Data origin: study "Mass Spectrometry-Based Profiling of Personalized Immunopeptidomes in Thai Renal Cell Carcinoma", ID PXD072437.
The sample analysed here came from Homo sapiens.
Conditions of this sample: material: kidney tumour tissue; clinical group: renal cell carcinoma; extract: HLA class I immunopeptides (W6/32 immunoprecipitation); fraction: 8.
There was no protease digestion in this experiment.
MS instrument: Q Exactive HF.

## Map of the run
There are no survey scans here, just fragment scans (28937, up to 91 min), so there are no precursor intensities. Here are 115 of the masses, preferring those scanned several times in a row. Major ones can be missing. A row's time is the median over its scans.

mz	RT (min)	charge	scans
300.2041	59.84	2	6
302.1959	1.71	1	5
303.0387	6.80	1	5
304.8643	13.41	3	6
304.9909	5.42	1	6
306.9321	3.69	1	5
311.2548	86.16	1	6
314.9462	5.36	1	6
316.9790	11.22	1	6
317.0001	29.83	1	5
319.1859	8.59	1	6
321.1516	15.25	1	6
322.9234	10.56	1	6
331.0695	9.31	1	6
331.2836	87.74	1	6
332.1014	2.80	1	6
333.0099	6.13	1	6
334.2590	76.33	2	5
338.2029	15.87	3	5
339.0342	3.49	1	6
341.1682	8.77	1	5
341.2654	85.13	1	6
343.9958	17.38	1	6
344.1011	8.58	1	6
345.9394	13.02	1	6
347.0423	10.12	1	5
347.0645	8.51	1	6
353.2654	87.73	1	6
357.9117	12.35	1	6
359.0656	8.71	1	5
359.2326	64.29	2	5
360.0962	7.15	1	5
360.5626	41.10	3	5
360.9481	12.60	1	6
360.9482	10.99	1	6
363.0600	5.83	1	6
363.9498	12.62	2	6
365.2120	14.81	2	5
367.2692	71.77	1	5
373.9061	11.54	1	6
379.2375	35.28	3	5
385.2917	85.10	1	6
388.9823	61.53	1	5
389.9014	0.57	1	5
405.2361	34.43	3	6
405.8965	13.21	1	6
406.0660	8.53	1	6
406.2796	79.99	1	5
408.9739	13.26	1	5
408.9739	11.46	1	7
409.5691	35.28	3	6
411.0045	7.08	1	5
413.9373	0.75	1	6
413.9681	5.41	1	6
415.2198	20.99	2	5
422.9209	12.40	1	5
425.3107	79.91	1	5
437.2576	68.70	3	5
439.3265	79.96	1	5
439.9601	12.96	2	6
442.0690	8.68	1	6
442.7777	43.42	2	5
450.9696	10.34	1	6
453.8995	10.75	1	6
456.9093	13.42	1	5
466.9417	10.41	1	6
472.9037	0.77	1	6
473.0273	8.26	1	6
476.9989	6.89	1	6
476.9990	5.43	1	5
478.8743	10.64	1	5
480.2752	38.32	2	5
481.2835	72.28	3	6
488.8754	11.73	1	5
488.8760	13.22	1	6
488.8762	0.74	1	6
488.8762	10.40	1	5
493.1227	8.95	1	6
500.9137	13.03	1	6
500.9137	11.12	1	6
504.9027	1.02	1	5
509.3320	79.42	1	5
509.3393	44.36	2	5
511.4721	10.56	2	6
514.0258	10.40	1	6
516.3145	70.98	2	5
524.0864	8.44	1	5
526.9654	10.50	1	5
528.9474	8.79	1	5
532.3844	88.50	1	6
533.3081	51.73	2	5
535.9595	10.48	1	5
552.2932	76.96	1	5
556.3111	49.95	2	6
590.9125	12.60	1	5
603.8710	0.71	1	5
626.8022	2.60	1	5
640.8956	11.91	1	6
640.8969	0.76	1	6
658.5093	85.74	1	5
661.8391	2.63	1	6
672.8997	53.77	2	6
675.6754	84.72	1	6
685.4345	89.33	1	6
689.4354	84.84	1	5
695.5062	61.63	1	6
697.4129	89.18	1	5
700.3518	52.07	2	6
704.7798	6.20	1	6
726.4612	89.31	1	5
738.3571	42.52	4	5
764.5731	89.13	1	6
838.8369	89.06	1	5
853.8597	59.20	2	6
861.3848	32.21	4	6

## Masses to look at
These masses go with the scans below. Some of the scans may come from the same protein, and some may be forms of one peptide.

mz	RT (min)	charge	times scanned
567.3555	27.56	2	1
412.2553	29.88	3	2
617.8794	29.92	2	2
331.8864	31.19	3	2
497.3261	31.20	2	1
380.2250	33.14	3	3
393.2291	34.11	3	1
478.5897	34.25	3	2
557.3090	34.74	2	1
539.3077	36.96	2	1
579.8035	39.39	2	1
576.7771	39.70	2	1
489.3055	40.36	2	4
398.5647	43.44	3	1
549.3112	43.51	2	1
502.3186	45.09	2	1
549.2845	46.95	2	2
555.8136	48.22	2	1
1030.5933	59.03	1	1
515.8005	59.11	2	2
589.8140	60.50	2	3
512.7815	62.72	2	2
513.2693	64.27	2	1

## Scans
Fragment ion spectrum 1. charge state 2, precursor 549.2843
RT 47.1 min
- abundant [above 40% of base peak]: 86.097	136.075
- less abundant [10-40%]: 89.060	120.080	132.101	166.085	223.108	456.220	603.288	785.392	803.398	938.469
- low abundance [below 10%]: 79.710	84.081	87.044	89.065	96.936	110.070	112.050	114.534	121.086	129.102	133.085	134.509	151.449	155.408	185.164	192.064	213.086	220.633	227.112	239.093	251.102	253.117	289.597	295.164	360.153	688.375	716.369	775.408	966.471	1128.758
Putative IDs:
  SRPDFLSYL | 98%
From: Kelch-like protein 15 (KLHL15, Q96M94)
Explained peaks: 86.097 (Imm-L/I), 120.080 (Imm-F), 121.086 (Imm-F iso1), 132.101 (y1), 136.075 (Imm-Y), 213.086 (internal PD), 223.108 (internal SY-CO), 227.112 (b2-NH3), 251.102 (internal SY), 295.164 (y2), 360.153 (internal PDF), 456.220 (b4), 603.288 (b5), 688.375 (a6), 716.369 (b6), 775.408 (a7), 785.392 (b7-H2O), 803.398 (b7), 938.469 (a8), 966.471 (b8)

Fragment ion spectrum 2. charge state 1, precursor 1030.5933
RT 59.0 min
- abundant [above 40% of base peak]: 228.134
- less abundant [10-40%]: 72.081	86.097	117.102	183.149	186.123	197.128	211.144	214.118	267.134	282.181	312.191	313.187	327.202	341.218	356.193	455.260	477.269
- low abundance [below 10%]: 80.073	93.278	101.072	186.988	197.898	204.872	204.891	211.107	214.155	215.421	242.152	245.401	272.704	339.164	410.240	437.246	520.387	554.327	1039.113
Putative IDs:
  VQINVPITF | 99%
From: Integrin beta-2 (ITGB2, P05107)
Explained peaks: 72.081 (Imm-V), 86.097 (Imm-L/I), 101.072 (Imm-Q), 183.149 (internal PI-CO), 186.123 (internal NV-CO), 197.128 (internal VP), 211.144 (internal PI), 214.118 (internal NV), 214.155 (internal QI-CO), 228.134 (b2), 242.152 (internal QI), 267.134 (y2), 312.191 (internal PIT), 327.202 (internal INV), 341.218 (b3), 356.193 (internal QIN), 437.246 (b4-H2O), 455.260 (b4), 477.269 (y4), 554.327 (b5)

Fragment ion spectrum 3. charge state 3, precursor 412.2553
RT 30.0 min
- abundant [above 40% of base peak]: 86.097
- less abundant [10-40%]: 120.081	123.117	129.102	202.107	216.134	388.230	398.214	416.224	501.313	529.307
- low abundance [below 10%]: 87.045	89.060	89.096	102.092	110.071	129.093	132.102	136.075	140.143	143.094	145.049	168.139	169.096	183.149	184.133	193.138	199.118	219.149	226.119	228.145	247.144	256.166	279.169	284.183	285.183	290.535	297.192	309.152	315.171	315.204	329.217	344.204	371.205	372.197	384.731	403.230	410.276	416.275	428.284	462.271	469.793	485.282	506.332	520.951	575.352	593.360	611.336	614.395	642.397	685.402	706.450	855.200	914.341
Putative IDs:
  RASTLLSKVFL | 99%
From: Golgi-specific brefeldin A-resistance guanine nucleotide exchange factor 1 (GBF1, Q92538)
Explained peaks: 86.097 (Imm-L/I), 120.081 (Imm-F), 132.102 (y1), 216.134 (internal SK), 219.149 (internal VF-CO), 228.145 (b2), 247.144 (internal VF), 279.169 (y2), 297.192 (internal SKV-H2O), 315.204 (internal SKV), 329.217 (internal LSK), 388.230 (a4), 398.214 (b4-H2O), 410.276 (y7²⁺), 416.224 (b4), 428.284 (internal LSKV), 462.271 (internal SKVF), 469.793 (b9-H2O²⁺), 501.313 (a5), 506.332 (y4), 529.307 (b5), 575.352 (y5-H2O), 593.360 (y5), 614.395 (a6), 642.397 (b6), 706.450 (y6)

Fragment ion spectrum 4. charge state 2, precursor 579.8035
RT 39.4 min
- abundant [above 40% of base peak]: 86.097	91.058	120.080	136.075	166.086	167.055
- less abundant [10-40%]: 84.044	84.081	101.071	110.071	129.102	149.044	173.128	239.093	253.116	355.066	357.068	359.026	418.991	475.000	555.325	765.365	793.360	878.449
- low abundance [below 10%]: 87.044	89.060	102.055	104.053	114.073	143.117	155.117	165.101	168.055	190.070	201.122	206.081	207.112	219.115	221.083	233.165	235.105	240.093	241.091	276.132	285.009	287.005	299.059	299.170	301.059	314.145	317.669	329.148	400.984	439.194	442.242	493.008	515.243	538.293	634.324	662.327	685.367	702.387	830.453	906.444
Putative IDs:
  KQNALFQYF | 95%
From: Protein strawberry notch homolog 2 (SBNO2, Q9Y2G9)
Explained peaks: 84.044 (Imm-Q-NH3), 84.081 (Imm-K-NH3), 86.097 (Imm-L/I), 101.071 (Imm-Q), 120.080 (Imm-F), 136.075 (Imm-Y), 166.086 (y1), 299.170 (internal NAL), 314.145 (internal QNA), 329.148 (y2), 439.194 (y3-H2O), 442.242 (b4), 538.293 (b5-NH3), 555.325 (b5), 685.367 (b6-NH3), 702.387 (b6), 830.453 (b7)

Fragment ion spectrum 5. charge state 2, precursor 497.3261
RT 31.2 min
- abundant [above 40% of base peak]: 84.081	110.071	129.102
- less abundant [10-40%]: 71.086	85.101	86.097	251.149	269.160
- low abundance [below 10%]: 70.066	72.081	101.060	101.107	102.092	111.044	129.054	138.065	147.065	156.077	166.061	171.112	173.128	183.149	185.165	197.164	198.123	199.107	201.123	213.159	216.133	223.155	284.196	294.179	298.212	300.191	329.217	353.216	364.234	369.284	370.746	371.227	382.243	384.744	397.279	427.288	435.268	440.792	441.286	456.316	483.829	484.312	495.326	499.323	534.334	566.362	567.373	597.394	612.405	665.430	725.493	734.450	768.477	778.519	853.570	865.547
Putative IDs:
  KSLVAILHL | 99%
From: Alpha-parvin (PARVA, Q9NVD7)
Explained peaks: 72.081 (Imm-V), 84.081 (Imm-K-NH3), 86.097 (Imm-L/I), 101.107 (a1), 110.071 (Imm-H), 198.123 (b2-H2O), 199.107 (b2-NH3), 216.133 (b2), 251.149 (y2-H2O), 269.160 (y2), 284.196 (internal LVA), 298.212 (internal AIL), 300.191 (internal SLV), 329.217 (b3), 364.234 (y3-H2O), 371.227 (internal SLVA), 382.243 (y3), 397.279 (internal LVAI), 435.268 (internal AILH), 495.326 (y4), 499.323 (b5), 566.362 (y5), 612.405 (b6), 665.430 (y6), 725.493 (b7), 778.519 (y7), 865.547 (y8)

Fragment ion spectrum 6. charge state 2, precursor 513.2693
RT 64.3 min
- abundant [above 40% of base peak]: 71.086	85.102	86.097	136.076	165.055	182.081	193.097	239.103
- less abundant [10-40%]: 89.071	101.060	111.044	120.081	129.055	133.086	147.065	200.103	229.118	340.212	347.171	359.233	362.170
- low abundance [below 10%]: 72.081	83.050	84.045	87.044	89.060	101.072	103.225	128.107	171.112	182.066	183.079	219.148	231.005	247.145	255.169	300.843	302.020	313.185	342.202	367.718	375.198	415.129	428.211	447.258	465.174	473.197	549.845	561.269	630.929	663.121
Putative IDs:
  AQFVDLLGY | 99%
From: E3 ubiquitin-protein ligase UBR4 (UBR4, Q5T4S7)
Explained peaks: 72.081 (Imm-V), 84.045 (Imm-Q-NH3), 86.097 (Imm-L/I), 101.072 (Imm-Q), 120.081 (Imm-F), 136.076 (Imm-Y), 171.112 (internal LG), 182.081 (y1), 183.079 (b2-NH3), 200.103 (b2), 219.148 (internal FV-CO), 229.118 (internal DL), 239.103 (y2), 247.145 (internal FV), 342.202 (internal DLL), 347.171 (b3), 362.170 (internal FVD), 447.258 (y4-H2O), 561.269 (b5)

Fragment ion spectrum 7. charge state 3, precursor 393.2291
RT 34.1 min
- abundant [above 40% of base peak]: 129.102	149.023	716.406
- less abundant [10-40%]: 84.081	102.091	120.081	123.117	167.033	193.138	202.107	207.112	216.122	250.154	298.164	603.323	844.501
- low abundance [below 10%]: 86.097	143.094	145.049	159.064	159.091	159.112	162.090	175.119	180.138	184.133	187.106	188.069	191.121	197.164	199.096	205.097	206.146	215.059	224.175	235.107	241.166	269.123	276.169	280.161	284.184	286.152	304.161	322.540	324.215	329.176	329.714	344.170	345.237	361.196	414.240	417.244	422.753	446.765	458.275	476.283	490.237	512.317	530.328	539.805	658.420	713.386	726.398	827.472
Putative IDs:
  VSFKLLERW | 99%
From: Rho guanine nucleotide exchange factor 17 (ARHGEF17, Q96PE2)
Explained peaks: 84.081 (Imm-K-NH3), 86.097 (Imm-L/I), 120.081 (Imm-F), 159.091 (Imm-W), 159.112 (a2), 187.106 (b2), 205.097 (y1), 344.170 (y2-NH3), 361.196 (y2), 414.240 (y6-NH3²⁺), 422.753 (y6²⁺), 476.283 (internal SFKL), 490.237 (y3), 512.317 (internal LLER), 539.805 (y8²⁺), 603.323 (y4), 716.406 (y5), 827.472 (y6-NH3), 844.501 (y6)

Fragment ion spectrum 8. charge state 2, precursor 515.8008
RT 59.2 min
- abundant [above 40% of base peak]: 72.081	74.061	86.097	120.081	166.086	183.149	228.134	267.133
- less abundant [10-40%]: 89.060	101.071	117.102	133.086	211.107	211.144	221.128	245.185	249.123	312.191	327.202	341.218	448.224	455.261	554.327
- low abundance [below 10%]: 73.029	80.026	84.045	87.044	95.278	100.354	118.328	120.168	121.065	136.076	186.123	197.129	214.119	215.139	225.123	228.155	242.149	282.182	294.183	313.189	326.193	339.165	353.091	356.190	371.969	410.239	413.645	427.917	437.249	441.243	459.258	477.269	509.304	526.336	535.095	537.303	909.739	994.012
Same neutral mass as scan 2, at another charge and at about the same time. Shared peaks include scan 2's b2, b3, b4, b5, y2 and y4.
Putative IDs:
  VQINVPITF | 99%
From: Integrin beta-2 (ITGB2, P05107)
Explained peaks: 72.081 (Imm-V), 74.061 (Imm-T), 84.045 (Imm-Q-NH3), 86.097 (Imm-L/I), 101.071 (Imm-Q), 120.081 (Imm-F), 166.086 (y1), 183.149 (internal PI-CO), 186.123 (internal NV-CO), 197.129 (internal VP), 211.107 (b2-NH3), 211.144 (internal PI), 214.119 (internal NV), 215.139 (internal IT), 228.134 (b2), 242.149 (internal QI), 249.123 (y2-H2O), 267.133 (y2), 294.183 (internal PIT-H2O), 312.191 (internal PIT), 327.202 (internal INV), 341.218 (b3), 356.190 (internal QIN), 437.249 (b4-H2O), 455.261 (b4), 459.258 (y4-H2O), 477.269 (y4), 526.336 (a5), 537.303 (b5-NH3), 554.327 (b5)

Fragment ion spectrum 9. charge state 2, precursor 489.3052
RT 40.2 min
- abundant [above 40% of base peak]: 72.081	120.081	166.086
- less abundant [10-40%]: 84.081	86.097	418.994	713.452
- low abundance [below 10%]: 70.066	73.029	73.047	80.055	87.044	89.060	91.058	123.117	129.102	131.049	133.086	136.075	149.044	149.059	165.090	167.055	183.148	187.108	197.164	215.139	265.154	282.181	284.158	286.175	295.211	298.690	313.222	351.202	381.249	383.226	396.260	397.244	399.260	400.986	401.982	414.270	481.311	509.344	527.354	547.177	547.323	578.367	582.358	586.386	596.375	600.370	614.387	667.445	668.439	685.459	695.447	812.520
Putative IDs:
  KALTLSVVF | 99%
From: Solute carrier family 38 member 10 (SLC38A10, Q9HBR0)
Explained peaks: 72.081 (Imm-V), 84.081 (Imm-K-NH3), 86.097 (Imm-L/I), 120.081 (Imm-F), 166.086 (y1), 187.108 (internal SV), 215.139 (internal LT), 265.154 (y2), 286.175 (internal ALT), 295.211 (b3-H2O), 298.690 (b6-H2O²⁺), 313.222 (b3), 396.260 (b4-H2O), 397.244 (b4-NH3), 399.260 (internal ALTL), 414.270 (b4), 509.344 (b5-H2O), 527.354 (b5), 586.386 (a6), 596.375 (b6-H2O), 614.387 (b6), 685.459 (a7), 695.447 (b7-H2O), 713.452 (b7), 812.520 (b8)

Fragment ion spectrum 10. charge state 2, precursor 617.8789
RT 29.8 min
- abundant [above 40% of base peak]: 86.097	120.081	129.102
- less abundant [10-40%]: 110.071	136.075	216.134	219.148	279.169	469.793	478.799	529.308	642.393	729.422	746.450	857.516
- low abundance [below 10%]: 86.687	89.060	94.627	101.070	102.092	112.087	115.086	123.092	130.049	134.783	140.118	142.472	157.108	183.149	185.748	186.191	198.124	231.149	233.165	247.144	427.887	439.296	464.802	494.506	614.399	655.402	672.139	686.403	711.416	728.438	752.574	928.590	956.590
Same neutral mass as scan 3, in a different charge state and at about the same time. Shared peaks include that scan's b5, b6 and y2.
Putative IDs:
  RASTLLSKVFL | 99%
From: Golgi-specific brefeldin A-resistance guanine nucleotide exchange factor 1 (GBF1, Q92538)
Explained peaks: 86.097 (Imm-L/I), 112.087 (Imm-R-NH3), 120.081 (Imm-F), 198.124 (internal SK-H2O), 216.134 (internal SK), 219.148 (internal VF-CO), 247.144 (internal VF), 279.169 (y2), 469.793 (b9-H2O²⁺), 478.799 (b9²⁺), 529.308 (b5), 614.399 (a6), 642.393 (b6), 711.416 (b7-H2O), 729.422 (b7), 857.516 (b8), 928.590 (a9), 956.590 (b9)

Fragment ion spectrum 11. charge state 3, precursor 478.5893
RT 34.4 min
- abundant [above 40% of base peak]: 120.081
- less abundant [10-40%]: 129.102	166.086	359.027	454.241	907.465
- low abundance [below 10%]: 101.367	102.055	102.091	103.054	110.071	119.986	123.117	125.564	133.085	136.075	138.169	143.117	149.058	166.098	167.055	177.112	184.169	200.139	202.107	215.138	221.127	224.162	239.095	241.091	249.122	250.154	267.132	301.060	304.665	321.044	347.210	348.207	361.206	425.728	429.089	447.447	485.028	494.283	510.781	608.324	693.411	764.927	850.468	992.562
Putative IDs:
  ISRHNIEGIFTF | 99%
From: Aryl hydrocarbon receptor nuclear translocator (ARNT, P27540)
Explained peaks: 102.055 (Imm-E), 110.071 (Imm-H), 120.081 (Imm-F), 166.086 (y1), 249.122 (y2-H2O), 267.132 (y2), 304.665 (b5²⁺), 361.206 (b6²⁺), 425.728 (b7²⁺), 454.241 (b8²⁺), 494.283 (b4), 510.781 (b9²⁺), 608.324 (b5), 907.465 (b8)

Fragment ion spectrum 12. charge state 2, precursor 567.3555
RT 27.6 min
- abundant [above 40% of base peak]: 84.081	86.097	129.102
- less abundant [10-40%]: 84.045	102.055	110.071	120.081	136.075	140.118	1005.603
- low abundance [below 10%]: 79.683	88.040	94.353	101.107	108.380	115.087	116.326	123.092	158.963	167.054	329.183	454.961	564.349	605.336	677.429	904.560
Putative IDs:
  KTNILLRYL | 99%
From: DET1- and DDB1-associated protein 1 (DDA1, Q9BW61)
Explained peaks: 84.081 (Imm-K-NH3), 86.097 (Imm-L/I), 101.107 (a1), 136.075 (Imm-Y), 329.183 (internal TNI), 564.349 (y4), 677.429 (y5), 904.560 (y7), 1005.603 (y8)

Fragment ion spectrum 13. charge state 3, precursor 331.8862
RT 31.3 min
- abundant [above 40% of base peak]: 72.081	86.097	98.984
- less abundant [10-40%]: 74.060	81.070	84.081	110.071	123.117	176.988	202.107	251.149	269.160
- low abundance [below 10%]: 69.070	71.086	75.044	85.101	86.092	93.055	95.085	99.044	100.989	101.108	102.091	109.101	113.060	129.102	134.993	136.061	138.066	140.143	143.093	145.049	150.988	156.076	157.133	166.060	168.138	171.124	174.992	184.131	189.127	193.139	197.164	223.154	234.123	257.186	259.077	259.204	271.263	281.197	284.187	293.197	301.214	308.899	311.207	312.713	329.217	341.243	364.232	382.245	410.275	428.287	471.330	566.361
The same neutral mass as scan 5, at another charge and at about the same time. The peaks in common include scan 5's b3, y2, y3 and y5.
Putative IDs:
  KSLVAILHL | 95%
From: Alpha-parvin (PARVA, Q9NVD7)
Explained peaks: 72.081 (Imm-V), 84.081 (Imm-K-NH3), 86.097 (Imm-L/I), 101.108 (a1), 110.071 (Imm-H), 251.149 (y2-H2O), 269.160 (y2), 311.207 (b3-H2O), 329.217 (b3), 364.232 (y3-H2O), 382.245 (y3), 410.275 (b4-H2O), 428.287 (b4), 566.361 (y5)

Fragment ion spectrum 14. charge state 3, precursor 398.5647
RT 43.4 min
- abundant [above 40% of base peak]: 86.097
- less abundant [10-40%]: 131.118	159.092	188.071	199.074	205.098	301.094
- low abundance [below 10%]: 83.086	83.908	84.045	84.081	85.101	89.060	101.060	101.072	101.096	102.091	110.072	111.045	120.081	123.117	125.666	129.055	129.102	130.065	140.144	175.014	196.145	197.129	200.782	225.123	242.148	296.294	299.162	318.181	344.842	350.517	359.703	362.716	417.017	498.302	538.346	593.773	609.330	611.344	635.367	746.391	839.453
Putative IDs:
  LQLDIRHLW | 99%
From: Condensin complex subunit 1 (NCAPD2, Q15021)
Explained peaks: 84.045 (Imm-Q-NH3), 86.097 (Imm-L/I), 101.072 (Imm-Q), 110.072 (Imm-H), 159.092 (Imm-W), 205.098 (y1), 225.123 (b2-NH3), 242.148 (b2), 318.181 (y2), 362.716 (y5²⁺), 498.302 (internal LDIR), 611.344 (y4), 839.453 (y6)

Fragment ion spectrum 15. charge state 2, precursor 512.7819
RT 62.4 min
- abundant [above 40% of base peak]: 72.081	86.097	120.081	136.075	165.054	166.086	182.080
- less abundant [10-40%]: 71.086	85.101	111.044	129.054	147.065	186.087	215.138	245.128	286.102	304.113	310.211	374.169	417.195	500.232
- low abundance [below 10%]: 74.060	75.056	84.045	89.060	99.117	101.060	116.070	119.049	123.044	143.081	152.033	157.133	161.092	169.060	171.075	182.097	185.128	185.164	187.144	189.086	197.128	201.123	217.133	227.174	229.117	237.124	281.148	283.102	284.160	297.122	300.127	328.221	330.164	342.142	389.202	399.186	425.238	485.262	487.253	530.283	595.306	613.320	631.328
Putative IDs:
  STDILTLVY | 99%
From: Unconventional myosin-VIIb (MYO7B, Q6PIF6)
Explained peaks: 72.081 (Imm-V), 74.060 (Imm-T), 86.097 (Imm-L/I), 136.075 (Imm-Y), 161.092 (a2), 171.075 (b2-H2O), 182.080 (y1), 187.144 (internal LT-CO), 189.086 (b2), 197.128 (internal LT-H2O), 201.123 (internal DI-CO), 215.138 (internal LT), 227.174 (internal IL), 229.117 (internal DI), 281.148 (y2), 286.102 (b3-H2O), 304.113 (b3), 310.211 (internal ILT-H2O), 328.221 (internal ILT), 330.164 (internal TDI), 389.202 (a4), 399.186 (b4-H2O), 417.195 (b4), 530.283 (b5), 613.320 (b6-H2O), 631.328 (b6)

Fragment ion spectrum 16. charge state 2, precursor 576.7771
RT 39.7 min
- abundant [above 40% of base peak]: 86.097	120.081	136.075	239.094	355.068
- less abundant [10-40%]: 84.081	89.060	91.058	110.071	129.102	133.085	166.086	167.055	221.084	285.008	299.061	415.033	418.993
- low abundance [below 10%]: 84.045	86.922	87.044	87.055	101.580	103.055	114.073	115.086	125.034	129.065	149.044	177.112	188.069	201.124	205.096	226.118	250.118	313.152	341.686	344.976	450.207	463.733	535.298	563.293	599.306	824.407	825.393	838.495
Putative IDs:
  PQHSLFNYF | 70%
From: Splicing factor 3A subunit 1 (SF3A1, Q15459), if the peptide is right
Explained peaks: 84.045 (Imm-Q-NH3), 86.097 (Imm-L/I), 87.055 (Imm-N), 110.071 (Imm-H), 120.081 (Imm-F), 136.075 (Imm-Y), 166.086 (y1), 226.118 (b2), 450.207 (b4), 535.298 (a5), 563.293 (b5), 824.407 (b7)

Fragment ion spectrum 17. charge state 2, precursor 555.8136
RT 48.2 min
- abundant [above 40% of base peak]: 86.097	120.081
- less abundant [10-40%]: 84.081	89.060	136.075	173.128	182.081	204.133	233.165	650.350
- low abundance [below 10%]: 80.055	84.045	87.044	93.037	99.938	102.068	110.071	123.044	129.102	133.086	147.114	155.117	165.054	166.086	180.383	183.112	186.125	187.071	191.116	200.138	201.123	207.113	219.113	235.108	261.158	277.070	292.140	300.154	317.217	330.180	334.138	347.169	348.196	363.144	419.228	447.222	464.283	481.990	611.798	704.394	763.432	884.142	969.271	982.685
Putative IDs:
  LSFIGEFIGK | 99%
From: Rho GTPase-activating protein 5 (ARHGAP5, Q13017)
Explained peaks: 84.045 (Imm-E-H2O), 84.081 (Imm-K-NH3), 86.097 (Imm-L/I), 120.081 (Imm-F), 129.102 (y1-H2O), 147.114 (y1), 173.128 (a2), 183.112 (b2-H2O), 187.071 (internal GE), 201.123 (b2), 204.133 (y2), 207.113 (internal SF-CO), 233.165 (internal FI-CO), 235.108 (internal SF), 261.158 (internal FI), 300.154 (internal IGE), 317.217 (y3), 330.180 (b3-H2O), 334.138 (internal GEF), 447.222 (internal FIGE), 464.283 (y4), 650.350 (y6), 763.432 (y7)

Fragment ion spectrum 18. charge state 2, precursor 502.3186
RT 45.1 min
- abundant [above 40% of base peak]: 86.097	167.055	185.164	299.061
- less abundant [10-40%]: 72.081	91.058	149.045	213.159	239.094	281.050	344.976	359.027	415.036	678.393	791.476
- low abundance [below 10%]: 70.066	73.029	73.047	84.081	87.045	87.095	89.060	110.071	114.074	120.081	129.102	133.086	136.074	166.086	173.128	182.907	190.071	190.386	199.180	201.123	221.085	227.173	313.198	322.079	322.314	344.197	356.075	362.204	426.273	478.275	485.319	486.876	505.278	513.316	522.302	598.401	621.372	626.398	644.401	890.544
Putative IDs:
  LVIGVRSLF | 99%
From: Intermembrane lipid transfer protein VPS13C (VPS13C, Q709C8)
Explained peaks: 72.081 (Imm-V), 86.097 (Imm-L/I), 120.081 (Imm-F), 166.086 (y1), 173.128 (internal SL-CO), 185.164 (a2), 201.123 (internal SL), 213.159 (b2), 313.198 (internal GVR), 505.278 (y4-NH3), 522.302 (y4), 621.372 (y5), 678.393 (y6), 791.476 (y7), 890.544 (y8)

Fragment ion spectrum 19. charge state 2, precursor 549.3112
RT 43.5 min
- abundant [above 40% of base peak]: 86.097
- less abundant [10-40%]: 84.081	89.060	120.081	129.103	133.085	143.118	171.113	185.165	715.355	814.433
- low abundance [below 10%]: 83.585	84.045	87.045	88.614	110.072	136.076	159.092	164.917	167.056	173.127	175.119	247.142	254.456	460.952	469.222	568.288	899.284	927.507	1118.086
Putative IDs:
  AVLVFVMYR | 99%
From: Integrin alpha-V (ITGAV, P06756)
Explained peaks: 86.097 (Imm-L/I), 120.081 (Imm-F), 136.076 (Imm-Y), 143.118 (a2), 171.113 (b2), 175.119 (y1), 247.142 (internal VF), 469.222 (y3), 568.288 (y4), 715.355 (y5), 814.433 (y6), 927.507 (y7)

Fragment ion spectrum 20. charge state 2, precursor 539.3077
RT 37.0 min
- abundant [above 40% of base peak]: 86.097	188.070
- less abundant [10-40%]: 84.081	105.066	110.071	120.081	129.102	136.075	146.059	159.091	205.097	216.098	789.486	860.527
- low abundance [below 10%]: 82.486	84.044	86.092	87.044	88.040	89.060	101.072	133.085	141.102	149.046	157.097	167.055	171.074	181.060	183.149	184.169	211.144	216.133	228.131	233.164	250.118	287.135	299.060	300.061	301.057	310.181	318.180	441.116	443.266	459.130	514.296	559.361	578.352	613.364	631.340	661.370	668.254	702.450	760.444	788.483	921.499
Putative IDs:
  VGASKAVFLW | 99%
From: WD repeat and SOCS box-containing protein 1 (WSB1, Q9Y6I7)
Explained peaks: 84.081 (Imm-K-NH3), 86.097 (Imm-L/I), 120.081 (Imm-F), 129.102 (a2), 157.097 (b2), 159.091 (Imm-W), 205.097 (y1), 216.098 (internal GAS), 228.131 (b3), 318.180 (y2), 443.266 (b5), 514.296 (b6), 613.364 (b7)

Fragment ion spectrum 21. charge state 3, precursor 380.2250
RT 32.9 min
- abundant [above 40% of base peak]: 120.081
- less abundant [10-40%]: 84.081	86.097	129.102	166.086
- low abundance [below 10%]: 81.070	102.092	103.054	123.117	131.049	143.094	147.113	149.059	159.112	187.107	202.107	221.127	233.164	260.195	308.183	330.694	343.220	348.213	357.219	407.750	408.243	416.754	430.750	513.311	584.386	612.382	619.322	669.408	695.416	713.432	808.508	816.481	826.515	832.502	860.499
Putative IDs:
  KIRDVTFLF | 90%
From: E3 ubiquitin-protein ligase UBR4 (UBR4, Q5T4S7)
Explained peaks: 84.081 (Imm-K-NH3), 86.097 (Imm-L/I), 120.081 (Imm-F), 166.086 (y1), 348.213 (b6-H2O²⁺), 357.219 (b6²⁺), 430.750 (b7²⁺), 513.311 (b4), 584.386 (a5), 612.382 (b5), 695.416 (b6-H2O), 713.432 (b6), 832.502 (a7), 860.499 (b7)

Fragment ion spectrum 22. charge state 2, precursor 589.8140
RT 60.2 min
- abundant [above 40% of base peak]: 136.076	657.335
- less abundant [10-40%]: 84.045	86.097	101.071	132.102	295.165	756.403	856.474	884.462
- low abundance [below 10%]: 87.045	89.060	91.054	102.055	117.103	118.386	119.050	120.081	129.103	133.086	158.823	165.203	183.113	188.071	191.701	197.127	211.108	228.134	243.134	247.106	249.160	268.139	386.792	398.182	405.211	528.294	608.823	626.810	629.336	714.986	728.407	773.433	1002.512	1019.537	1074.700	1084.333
Putative IDs:
  [-17.0265]-QRFLEVQYL | 99%
From: Plectin (PLEC, Q15149)
Explained peaks: 84.045 (a1), 86.097 (Imm-L/I), 101.071 (Imm-Q), 102.055 (Imm-E), 120.081 (Imm-F), 132.102 (y1), 136.076 (Imm-Y), 228.134 (internal VQ), 243.134 (internal LE), 268.139 (b2), 295.165 (y2), 398.182 (b3-NH3), 405.211 (y3-H2O), 528.294 (b4), 629.336 (a5), 657.335 (b5), 728.407 (a6), 756.403 (b6), 884.462 (b7)

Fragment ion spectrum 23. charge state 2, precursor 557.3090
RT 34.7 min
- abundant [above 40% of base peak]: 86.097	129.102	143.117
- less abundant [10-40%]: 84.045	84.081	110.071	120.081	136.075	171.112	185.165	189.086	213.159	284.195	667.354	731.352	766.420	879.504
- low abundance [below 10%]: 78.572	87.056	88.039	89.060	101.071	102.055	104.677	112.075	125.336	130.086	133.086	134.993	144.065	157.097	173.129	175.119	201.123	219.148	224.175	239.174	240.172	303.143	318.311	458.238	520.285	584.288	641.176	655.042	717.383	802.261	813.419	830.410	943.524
Relative to scan 19, the neutral mass is about 16.00 Da heavier. Recurring here: scan 19's b2 and y1. Moved by the same mass: scan 19's y4 to 584.288, y5 to 731.352, y6 to 830.410.
Putative IDs:
  AVLVFVM[+15.9949]YR | 98%
From: Integrin alpha-V (ITGAV, P06756)
Explained peaks: 86.097 (Imm-L/I), 120.081 (Imm-F), 136.075 (Imm-Y), 143.117 (a2), 171.112 (b2), 175.119 (y1), 185.165 (internal VL-CO), 213.159 (internal VL), 284.195 (b3), 520.285 (y4-CH4SO), 584.288 (y4), 667.354 (y5-CH4SO), 731.352 (y5), 766.420 (y6-CH4SO), 830.410 (y6), 879.504 (y7-CH4SO), 943.524 (y7)

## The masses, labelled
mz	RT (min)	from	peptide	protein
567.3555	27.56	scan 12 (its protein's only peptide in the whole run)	KTNILLRYL	DDA1 (rests on one peptide)
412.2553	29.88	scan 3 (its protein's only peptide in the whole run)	RASTLLSKVFL	GBF1 (rests on one peptide)
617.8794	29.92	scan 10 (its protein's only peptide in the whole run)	RASTLLSKVFL	GBF1 (rests on one peptide)
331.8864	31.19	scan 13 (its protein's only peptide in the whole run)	KSLVAILHL	PARVA (rests on one peptide)
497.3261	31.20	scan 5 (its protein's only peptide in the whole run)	KSLVAILHL	PARVA (rests on one peptide)
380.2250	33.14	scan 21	KIRDVTFLF	UBR4
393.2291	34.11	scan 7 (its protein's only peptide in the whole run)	VSFKLLERW	ARHGEF17 (rests on one peptide)
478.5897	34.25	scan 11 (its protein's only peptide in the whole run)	ISRHNIEGIFTF	ARNT (rests on one peptide)
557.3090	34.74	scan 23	AVLVFVM[+15.9949]YR	ITGAV
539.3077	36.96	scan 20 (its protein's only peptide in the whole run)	VGASKAVFLW	WSB1 (rests on one peptide)
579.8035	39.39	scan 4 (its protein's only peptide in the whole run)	KQNALFQYF	SBNO2 (rests on one peptide)
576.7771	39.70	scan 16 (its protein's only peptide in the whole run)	PQHSLFNYF (uncertain)	SF3A1, if the peptide is right (rests on one peptide)
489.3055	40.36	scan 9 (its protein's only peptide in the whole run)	KALTLSVVF	SLC38A10 (rests on one peptide)
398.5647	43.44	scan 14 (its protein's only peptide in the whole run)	LQLDIRHLW	NCAPD2 (rests on one peptide)
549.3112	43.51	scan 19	AVLVFVMYR	ITGAV
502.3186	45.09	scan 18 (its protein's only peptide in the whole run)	LVIGVRSLF	VPS13C (rests on one peptide)
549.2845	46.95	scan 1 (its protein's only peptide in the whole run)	SRPDFLSYL	KLHL15 (rests on one peptide)
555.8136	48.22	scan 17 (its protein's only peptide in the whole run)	LSFIGEFIGK	ARHGAP5 (rests on one peptide)
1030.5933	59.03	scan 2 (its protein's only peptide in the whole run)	VQINVPITF	ITGB2 (rests on one peptide)
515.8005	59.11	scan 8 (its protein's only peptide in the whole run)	VQINVPITF	ITGB2 (rests on one peptide)
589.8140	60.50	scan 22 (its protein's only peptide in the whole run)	[-17.0265]-QRFLEVQYL	PLEC (rests on one peptide)
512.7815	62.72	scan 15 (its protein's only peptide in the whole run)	STDILTLVY	MYO7B (rests on one peptide)
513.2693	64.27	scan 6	AQFVDLLGY	UBR4

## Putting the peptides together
- Scans 6 and 21: 2 peptides of E3 ubiquitin-protein ligase UBR4 (UBR4, Q5T4S7). These scans cover residues 2045-2053 and 3466-3474 of its 5183 residues.